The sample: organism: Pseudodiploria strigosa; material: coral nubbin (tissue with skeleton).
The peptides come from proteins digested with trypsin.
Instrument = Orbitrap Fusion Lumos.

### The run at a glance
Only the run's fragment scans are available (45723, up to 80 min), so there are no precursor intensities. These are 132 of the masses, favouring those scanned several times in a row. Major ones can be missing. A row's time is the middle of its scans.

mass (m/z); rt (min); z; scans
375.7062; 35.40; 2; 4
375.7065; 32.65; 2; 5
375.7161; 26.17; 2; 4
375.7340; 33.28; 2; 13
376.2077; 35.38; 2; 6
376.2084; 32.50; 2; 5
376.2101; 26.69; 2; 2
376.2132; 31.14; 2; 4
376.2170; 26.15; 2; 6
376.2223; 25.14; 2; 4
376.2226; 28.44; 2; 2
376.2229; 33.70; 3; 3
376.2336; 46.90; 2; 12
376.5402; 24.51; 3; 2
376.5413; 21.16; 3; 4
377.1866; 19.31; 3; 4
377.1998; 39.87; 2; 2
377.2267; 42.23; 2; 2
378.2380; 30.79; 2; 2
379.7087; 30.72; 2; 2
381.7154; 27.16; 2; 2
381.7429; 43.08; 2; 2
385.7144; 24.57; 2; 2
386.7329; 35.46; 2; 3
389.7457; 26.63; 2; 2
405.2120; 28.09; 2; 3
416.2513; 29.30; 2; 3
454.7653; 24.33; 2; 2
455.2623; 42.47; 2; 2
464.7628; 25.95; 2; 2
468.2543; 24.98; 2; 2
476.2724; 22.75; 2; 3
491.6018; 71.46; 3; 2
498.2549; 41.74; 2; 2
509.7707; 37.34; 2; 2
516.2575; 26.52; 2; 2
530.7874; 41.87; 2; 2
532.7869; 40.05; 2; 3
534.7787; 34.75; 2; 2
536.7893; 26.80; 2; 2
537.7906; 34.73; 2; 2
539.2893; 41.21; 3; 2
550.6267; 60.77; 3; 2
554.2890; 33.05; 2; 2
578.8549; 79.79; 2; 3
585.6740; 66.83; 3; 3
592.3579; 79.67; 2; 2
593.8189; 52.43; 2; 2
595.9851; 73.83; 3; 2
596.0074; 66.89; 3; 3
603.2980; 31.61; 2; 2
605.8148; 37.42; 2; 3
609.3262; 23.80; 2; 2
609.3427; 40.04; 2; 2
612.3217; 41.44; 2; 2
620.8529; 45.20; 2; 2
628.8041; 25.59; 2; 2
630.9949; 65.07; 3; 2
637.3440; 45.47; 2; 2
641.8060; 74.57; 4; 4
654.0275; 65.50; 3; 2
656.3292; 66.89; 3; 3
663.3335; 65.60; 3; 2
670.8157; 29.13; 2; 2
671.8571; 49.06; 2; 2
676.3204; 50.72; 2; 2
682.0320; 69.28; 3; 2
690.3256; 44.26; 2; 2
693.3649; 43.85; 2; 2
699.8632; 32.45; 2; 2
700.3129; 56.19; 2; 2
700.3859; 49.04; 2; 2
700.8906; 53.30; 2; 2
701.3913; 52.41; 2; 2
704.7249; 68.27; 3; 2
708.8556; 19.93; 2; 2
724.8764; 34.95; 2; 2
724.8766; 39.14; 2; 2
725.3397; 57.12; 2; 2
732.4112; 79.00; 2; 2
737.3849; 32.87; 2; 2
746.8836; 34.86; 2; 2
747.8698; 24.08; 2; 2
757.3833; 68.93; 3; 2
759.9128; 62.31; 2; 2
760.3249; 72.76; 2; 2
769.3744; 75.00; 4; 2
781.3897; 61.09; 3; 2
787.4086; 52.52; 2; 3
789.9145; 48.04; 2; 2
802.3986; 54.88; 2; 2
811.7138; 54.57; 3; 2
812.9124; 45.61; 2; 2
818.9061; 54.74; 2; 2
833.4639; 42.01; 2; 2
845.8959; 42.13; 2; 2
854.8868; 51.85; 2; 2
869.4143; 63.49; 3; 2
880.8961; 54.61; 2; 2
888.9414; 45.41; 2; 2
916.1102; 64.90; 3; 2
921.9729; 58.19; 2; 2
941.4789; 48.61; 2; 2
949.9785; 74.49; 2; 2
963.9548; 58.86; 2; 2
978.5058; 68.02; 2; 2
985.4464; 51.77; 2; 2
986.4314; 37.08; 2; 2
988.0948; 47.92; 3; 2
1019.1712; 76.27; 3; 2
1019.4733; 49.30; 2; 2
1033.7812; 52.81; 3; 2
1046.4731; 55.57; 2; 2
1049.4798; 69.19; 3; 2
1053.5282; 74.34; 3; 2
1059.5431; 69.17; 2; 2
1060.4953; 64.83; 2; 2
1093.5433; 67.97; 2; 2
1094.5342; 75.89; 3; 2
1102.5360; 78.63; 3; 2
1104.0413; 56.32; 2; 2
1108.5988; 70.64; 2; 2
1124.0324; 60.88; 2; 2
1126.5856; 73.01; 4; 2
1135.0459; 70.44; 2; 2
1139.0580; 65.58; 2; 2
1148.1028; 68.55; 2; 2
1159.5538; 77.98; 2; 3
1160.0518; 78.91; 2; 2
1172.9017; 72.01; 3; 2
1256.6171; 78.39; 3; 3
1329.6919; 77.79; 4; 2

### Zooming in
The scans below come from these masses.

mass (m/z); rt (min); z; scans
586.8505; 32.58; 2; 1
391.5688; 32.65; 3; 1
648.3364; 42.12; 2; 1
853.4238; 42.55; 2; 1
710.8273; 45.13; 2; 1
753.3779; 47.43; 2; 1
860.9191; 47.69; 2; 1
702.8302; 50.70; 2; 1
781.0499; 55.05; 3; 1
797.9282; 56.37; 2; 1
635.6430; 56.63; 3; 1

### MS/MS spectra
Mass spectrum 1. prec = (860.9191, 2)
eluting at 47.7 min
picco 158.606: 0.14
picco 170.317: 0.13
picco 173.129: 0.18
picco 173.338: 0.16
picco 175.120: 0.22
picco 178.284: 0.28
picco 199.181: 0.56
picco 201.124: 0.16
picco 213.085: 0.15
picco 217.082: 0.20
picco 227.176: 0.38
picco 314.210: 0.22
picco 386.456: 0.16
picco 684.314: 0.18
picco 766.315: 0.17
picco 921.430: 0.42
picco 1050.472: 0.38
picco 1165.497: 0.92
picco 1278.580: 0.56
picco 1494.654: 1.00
Ion assignments: y1+ +R (175.120), y7+ (921.430), y8+ +E (1050.472), y9+ +D (1165.497), y10+ +I (1278.580), y12+ +SE (1494.654), b2+ +II (227.176), b3+ +S (314.210), a2+ (199.181), IS-CO internal (173.129), IS internal (201.124), SE internal (217.082)
Plausible peptides:
1. IISEIDEMQMQVER 99%

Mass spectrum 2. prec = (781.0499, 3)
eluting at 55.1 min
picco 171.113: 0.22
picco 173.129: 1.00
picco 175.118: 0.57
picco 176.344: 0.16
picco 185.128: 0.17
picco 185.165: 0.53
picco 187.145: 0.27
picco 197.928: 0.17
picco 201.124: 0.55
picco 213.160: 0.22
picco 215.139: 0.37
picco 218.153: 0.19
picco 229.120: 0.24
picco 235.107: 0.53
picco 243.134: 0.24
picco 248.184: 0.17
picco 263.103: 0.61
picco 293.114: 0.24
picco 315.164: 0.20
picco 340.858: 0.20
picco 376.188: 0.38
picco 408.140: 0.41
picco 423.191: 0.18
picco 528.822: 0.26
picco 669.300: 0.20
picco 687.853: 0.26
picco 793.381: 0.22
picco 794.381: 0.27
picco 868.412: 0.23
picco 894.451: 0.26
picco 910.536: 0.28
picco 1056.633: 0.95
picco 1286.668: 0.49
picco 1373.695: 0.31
Ion assignments: -
Plausible peptides: not identified

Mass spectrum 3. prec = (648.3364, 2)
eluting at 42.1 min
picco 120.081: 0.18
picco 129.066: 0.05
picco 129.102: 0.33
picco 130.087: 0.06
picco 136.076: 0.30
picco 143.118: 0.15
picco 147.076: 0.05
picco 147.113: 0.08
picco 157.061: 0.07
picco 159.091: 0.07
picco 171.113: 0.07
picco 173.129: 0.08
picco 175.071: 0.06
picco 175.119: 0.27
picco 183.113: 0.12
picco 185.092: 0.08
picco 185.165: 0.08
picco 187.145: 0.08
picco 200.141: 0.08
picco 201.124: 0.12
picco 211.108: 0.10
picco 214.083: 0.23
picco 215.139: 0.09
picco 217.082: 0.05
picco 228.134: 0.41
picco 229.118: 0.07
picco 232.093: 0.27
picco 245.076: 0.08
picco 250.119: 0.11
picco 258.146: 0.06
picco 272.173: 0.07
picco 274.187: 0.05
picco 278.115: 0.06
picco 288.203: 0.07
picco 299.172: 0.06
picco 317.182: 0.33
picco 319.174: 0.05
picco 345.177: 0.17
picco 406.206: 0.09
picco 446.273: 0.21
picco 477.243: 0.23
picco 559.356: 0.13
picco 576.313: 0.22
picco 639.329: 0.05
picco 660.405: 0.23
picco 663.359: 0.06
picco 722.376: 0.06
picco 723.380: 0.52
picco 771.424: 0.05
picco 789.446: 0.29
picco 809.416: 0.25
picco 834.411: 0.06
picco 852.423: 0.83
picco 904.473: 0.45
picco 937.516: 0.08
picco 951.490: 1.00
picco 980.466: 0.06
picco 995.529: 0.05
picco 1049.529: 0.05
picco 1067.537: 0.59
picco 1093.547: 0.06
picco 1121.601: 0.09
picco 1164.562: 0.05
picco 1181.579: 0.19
Ion assignments: y1+ +R (175.119), y3+ +GS (319.174), y4+ +S (406.206), y5+ +A (477.243), y6+ +V (576.313), y7+ +F (723.380), y8+ +E (852.423), y9+ +V (951.490), y11+ +GI (1121.601), b2+ +SS (175.071), b3+ +G (232.093), b4+ +I (345.177), y8-H2O+ (834.411), b2-H2O+ (157.061), b3-H2O+ (214.083), a2+ (147.076), a4+ (317.182), precursor-H2O++ (639.329), GI-CO internal (143.118), GI internal (171.113), VE-CO internal (201.124), VE-H2O internal (211.108), VE internal (229.118), SGI internal (258.146), immonium F (120.081)
Plausible peptides:
1. SSGIVEFVASGSR 99%

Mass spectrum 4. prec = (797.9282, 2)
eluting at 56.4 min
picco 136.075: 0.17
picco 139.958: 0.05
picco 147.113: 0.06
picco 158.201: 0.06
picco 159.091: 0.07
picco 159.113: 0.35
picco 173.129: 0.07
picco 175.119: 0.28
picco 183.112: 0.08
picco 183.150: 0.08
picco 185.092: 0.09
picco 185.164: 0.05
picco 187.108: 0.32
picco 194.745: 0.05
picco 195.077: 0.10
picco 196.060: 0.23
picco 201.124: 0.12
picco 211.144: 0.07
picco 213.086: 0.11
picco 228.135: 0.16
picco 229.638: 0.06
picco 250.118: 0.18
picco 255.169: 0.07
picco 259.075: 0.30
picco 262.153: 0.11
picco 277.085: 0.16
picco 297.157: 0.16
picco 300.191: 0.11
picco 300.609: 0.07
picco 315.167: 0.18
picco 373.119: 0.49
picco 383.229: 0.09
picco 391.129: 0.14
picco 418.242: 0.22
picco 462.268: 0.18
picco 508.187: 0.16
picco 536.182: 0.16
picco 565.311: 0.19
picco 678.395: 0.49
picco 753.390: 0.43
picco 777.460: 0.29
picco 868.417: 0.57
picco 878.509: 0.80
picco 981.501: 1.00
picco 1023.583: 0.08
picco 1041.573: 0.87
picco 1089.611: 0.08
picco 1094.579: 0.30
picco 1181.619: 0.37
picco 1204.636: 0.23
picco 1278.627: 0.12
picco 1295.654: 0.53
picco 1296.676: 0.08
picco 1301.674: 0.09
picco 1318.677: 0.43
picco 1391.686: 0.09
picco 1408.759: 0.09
Ion assignments: y1+ +R (175.119), y2+ +S (262.153), y4+ +SI (462.268), y6+ +QY (753.390), y7+ +D (868.417), y8+ +I (981.501), y9+ +I (1094.579), y10+ +S (1181.619), y11+ +N (1295.654), b2+ +SV (187.108), b3+ +I (300.191), y11-NH3+ (1278.627), a2+ (159.113), INS-H2O internal (297.157), INS internal (315.167), immonium Y (136.075)
Plausible peptides:
1. SVINSIIDQYSISR 99%
Apparently also in the isolation window: EM(ox)NYYTVLFGVSR (2+, m/z 797.88): b2+ (277.085), b3+ (391.129), y4+ (418.242), y5+ (565.311), y6+ (678.395), y7+ (777.460), y8+ (878.509), y9+ (1041.573), y10+ (1204.636), y11+ (1318.677)

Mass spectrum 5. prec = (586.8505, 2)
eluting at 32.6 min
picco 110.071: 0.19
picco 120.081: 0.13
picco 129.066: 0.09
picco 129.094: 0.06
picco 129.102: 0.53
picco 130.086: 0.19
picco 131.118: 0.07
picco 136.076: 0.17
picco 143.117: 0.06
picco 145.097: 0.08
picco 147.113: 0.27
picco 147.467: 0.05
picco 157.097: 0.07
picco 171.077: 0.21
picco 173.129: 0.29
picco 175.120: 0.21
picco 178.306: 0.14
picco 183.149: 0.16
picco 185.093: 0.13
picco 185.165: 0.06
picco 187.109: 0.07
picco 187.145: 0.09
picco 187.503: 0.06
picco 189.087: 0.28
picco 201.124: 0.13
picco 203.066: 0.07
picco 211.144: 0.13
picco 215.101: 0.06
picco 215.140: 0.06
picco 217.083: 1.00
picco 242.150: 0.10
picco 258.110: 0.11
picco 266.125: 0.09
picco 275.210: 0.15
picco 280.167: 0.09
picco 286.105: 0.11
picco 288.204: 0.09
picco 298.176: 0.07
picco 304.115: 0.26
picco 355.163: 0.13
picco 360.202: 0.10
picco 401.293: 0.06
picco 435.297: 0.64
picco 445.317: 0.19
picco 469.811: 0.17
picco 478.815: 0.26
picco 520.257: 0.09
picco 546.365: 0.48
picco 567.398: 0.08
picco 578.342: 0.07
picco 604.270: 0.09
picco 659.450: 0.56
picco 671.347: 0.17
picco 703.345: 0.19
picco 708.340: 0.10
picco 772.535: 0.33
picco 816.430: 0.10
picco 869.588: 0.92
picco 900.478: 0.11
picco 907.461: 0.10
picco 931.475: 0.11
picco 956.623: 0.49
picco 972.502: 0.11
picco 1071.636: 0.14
Ion assignments: y1+ +K (147.113), y2+ +K (275.210), y4+ +GL (445.317), y5+ +T (546.365), y6+ +L (659.450), y7+ +L (772.535), y8+ +P (869.588), y8++ (435.297), y9+ +S (956.623), y9++ (478.815), b2+ +TD (217.083), b3+ +S (304.115), y1-H2O+ (129.102), y1-NH3+ (130.086), y9-H2O++ (469.811), b3-H2O+ (286.105), a2+ (189.087), precursor-NH3++ (578.342), SP-CO internal (157.097), PL-CO internal (183.149), SP internal (185.093), LT-CO internal (187.145), DS internal (203.066), PL internal (211.144), LT internal (215.140), SPL-H2O internal (280.167), SPL internal (298.176)
Plausible peptides:
1. TDSPLLTGLKK 99%

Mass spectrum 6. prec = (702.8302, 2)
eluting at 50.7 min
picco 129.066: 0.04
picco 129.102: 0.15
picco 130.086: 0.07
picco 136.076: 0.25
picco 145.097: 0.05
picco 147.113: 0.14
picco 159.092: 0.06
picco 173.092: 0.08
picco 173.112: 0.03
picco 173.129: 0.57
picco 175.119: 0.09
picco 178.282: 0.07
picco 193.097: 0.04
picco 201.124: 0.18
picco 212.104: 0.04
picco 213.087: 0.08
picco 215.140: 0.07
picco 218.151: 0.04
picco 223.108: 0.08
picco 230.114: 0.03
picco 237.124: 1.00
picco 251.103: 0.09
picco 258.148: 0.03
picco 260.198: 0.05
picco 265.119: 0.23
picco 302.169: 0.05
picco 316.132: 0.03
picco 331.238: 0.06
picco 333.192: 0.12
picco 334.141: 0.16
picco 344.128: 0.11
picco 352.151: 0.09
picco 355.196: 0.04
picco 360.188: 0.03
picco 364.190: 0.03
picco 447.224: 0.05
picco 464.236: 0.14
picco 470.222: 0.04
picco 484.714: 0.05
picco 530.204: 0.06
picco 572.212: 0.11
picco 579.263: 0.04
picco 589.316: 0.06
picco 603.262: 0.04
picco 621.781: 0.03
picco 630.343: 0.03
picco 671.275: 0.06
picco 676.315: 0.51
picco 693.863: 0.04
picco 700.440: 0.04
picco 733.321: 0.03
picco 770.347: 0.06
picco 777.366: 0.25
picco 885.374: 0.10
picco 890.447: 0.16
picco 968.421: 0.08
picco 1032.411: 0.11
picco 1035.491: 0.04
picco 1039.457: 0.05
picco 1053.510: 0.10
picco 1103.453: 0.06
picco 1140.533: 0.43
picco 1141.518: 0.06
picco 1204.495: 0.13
Ion assignments: y1+ +K (147.113), y2+ +W (333.192), y3+ +M (464.236), y4+ +D (579.263), y5+ +P (676.315), y6+ +T (777.366), y7+ +L (890.447), y8+ +Y (1053.510), y9+ +S (1140.533), b2+ +TY (265.119), b3+ +S (352.151), y1-H2O+ (129.102), y1-NH3+ (130.086), y8-H2O+ (1035.491), b3-H2O+ (334.141), a2+ (237.124), PD internal (213.087), LT internal (215.140), YS-CO internal (223.108), YS internal (251.103), PDM internal (344.128), SYL internal (364.190), immonium Y (136.076), immonium W (159.092)
Plausible peptides:
1. TYSYLTPDMWK 99%

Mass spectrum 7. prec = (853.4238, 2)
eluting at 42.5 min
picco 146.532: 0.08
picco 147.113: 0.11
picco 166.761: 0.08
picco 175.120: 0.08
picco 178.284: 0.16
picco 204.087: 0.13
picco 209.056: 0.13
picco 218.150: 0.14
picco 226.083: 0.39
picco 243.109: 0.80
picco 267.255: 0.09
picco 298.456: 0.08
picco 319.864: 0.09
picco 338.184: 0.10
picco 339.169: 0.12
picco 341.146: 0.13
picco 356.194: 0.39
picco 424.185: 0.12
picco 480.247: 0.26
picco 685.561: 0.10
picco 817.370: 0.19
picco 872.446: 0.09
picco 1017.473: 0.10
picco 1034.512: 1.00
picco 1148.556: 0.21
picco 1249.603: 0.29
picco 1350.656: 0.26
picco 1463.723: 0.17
Ion assignments: y1+ +K (147.113), y2+ +A (218.150), y4+ +FD (480.247), y9+ (1034.512), y10+ +N (1148.556), y11+ +T (1249.603), y12+ +T (1350.656), y13+ +L (1463.723), b2+ +NQ (243.109), b3+ +L (356.194), y9-NH3+ (1017.473), b2-NH3+ (226.083), b3-H2O+ (338.184), b3-NH3+ (339.169), NPE internal (341.146)
Plausible peptides:
1. NQLTTNPENTIFDAK 99%

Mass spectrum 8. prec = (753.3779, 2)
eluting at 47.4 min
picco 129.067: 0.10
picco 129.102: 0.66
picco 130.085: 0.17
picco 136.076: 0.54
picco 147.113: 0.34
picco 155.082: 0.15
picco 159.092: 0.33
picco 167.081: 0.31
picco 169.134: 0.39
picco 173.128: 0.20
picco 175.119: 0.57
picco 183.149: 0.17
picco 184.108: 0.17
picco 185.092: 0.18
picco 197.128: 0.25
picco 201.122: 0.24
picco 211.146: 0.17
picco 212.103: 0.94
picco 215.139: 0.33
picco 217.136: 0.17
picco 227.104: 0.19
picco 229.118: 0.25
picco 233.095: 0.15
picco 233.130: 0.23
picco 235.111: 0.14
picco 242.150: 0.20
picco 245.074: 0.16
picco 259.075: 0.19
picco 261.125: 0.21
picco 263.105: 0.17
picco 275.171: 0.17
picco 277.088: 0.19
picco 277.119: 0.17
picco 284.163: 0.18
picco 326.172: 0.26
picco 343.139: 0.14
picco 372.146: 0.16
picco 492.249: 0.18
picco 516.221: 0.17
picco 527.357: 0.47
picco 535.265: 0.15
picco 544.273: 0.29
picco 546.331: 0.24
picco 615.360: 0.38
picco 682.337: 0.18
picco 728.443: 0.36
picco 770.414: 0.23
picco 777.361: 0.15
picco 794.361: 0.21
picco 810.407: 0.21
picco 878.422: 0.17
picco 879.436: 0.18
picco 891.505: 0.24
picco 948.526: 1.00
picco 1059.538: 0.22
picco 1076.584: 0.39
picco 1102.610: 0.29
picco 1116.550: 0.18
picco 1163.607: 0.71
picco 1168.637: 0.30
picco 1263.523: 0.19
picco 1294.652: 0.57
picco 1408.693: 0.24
Ion assignments: y1+ +R (175.119), y6+ (615.360), y7+ +L (728.443), y8+ +Y (891.505), y9+ +G (948.526), y10+ +Q (1076.584), y11+ +S (1163.607), y12+ +M (1294.652), y13+ +N (1408.693), b2+ +PN (212.103), b3+ +M (343.139), y10-NH3+ (1059.538), a2+ (184.108), VAA internal (242.150), immonium Y (136.076)
Plausible peptides:
1. PNMSQGYLAQVAAR 50%
2. PNMSQGYIAQVAAR 50%

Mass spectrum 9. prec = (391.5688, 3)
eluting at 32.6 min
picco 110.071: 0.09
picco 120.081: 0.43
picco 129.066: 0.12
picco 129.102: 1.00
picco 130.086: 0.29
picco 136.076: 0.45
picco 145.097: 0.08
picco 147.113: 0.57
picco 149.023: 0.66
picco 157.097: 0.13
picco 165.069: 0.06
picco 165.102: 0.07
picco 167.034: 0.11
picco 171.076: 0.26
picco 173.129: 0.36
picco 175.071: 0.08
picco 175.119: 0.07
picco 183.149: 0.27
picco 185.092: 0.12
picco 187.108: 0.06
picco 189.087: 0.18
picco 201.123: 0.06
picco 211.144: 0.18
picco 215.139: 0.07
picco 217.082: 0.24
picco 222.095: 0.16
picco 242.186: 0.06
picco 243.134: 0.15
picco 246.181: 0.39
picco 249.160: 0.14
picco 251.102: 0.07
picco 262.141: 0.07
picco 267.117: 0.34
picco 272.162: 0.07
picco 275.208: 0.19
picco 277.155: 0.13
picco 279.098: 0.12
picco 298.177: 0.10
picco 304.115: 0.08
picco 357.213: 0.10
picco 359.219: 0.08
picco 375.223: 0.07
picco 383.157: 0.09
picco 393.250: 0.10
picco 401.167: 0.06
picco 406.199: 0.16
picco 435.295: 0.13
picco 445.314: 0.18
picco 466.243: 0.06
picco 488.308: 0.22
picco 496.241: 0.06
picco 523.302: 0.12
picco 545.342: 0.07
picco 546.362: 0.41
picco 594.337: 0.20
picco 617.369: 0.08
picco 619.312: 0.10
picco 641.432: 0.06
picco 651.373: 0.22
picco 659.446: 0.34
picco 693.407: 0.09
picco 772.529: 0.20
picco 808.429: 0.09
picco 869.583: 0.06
The same neutral mass as scan 5, in a different charge state and at about the same time. The peaks in common include that scan's y1+, y2+, y4+, y5+, y6+, y7+, y8+ and y8++.
Ion assignments: y1+ +K (147.113), y2+ +K (275.208), y4+ +GL (445.314), y5+ +T (546.362), y6+ +L (659.446), y7+ +L (772.529), y8+ +P (869.583), y8++ (435.295), b2+ +TD (217.082), b3+ +S (304.115), b4+ +P (401.167), y1-H2O+ (129.102), y1-NH3+ (130.086), y6-H2O+ (641.432), b4-H2O+ (383.157), b5-H2O+ (496.241), a2+ (189.087), LTG internal (272.162), SPL internal (298.177)
Plausible peptides:
1. TDSPLLTGLKK 99%

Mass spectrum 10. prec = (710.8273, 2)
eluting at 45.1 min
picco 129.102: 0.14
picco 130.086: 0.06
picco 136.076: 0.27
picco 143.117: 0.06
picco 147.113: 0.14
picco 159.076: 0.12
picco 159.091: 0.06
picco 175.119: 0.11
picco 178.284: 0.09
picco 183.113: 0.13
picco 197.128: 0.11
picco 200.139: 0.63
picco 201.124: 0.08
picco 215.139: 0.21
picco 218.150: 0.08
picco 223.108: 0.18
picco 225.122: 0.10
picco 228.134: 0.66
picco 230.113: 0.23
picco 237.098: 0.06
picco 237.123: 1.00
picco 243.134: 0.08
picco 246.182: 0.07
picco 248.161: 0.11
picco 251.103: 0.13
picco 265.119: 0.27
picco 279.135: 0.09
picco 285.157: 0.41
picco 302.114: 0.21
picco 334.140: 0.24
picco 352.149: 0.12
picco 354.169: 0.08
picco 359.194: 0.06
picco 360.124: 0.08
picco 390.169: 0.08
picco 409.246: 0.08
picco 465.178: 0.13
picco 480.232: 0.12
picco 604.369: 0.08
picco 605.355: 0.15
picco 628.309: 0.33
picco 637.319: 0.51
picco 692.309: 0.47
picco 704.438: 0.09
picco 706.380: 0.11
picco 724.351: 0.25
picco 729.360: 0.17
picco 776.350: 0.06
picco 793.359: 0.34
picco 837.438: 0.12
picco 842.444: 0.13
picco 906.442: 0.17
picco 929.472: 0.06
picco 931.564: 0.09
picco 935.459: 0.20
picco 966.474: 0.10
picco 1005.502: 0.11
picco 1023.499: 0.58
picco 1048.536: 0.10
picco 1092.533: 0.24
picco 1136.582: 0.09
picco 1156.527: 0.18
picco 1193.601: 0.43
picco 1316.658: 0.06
Against scan 6, the neutral mass is about 15.99 Da heavier. Shared peaks include that scan's b2+, b3+ and y1+. Moved by the same mass: that scan's y3+ to 480.232, y5+ to 692.309, y6+ to 793.359, y7+ to 906.442, y9+ to 1156.527.
Ion assignments: y1+ +K (147.113), y3+ +M(ox)W (480.232), y5+ +PD (692.309), y6+ +T (793.359), y7+ +L (906.442), y9+ +SY (1156.527), b2+ +TY (265.119), b3+ +S (352.149), b5+ +YL (628.309), y1-H2O+ (129.102), y1-NH3+ (130.086), y6-CH4SO+ (729.360), y7-CH4SO+ (842.444), y8-CH4SO+ (1005.502), y9-CH4SO+ (1092.533), b3-H2O+ (334.140), a2+ (237.123), PDM(ox) internal (360.124), immonium Y (136.076), immonium W (159.091)
Plausible peptides:
1. TYSYLTPDM(ox)WK 98%

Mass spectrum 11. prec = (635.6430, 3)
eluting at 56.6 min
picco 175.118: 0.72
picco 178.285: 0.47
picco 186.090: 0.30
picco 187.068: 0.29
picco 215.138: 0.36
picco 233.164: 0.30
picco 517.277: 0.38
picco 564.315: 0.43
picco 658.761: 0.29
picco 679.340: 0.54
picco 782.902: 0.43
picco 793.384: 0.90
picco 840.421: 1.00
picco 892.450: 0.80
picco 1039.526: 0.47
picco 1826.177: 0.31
Ion assignments: y1+ +R (175.118), y4+ +LFE (564.315), y5+ +D (679.340), y6+ +N (793.384), y7+ +V (892.450), y8+ +F (1039.526), b5+ (517.277)
Plausible peptides:
1. KGMSIM(ox)NSFVNDLFER via the M+1 peak 85%
2. KGM(ox)SIMNSFVNDLFER via the M+1 peak 5%

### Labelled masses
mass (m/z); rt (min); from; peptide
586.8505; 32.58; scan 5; TDSPLLTGLKK
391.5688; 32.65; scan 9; TDSPLLTGLKK
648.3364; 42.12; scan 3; SSGIVEFVASGSR
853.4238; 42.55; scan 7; NQLTTNPENTIFDAK
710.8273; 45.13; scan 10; TYSYLTPDM(ox)WK
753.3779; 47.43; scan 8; PNMSQGYLAQVAAR (I or L uncertain)
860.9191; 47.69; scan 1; IISEIDEMQMQVER
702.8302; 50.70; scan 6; TYSYLTPDMWK
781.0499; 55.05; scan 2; unassigned
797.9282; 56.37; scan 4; SVINSIIDQYSISR
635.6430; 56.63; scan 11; KGMSIM(ox)NSFVNDLFER via the M+1 peak (site uncertain)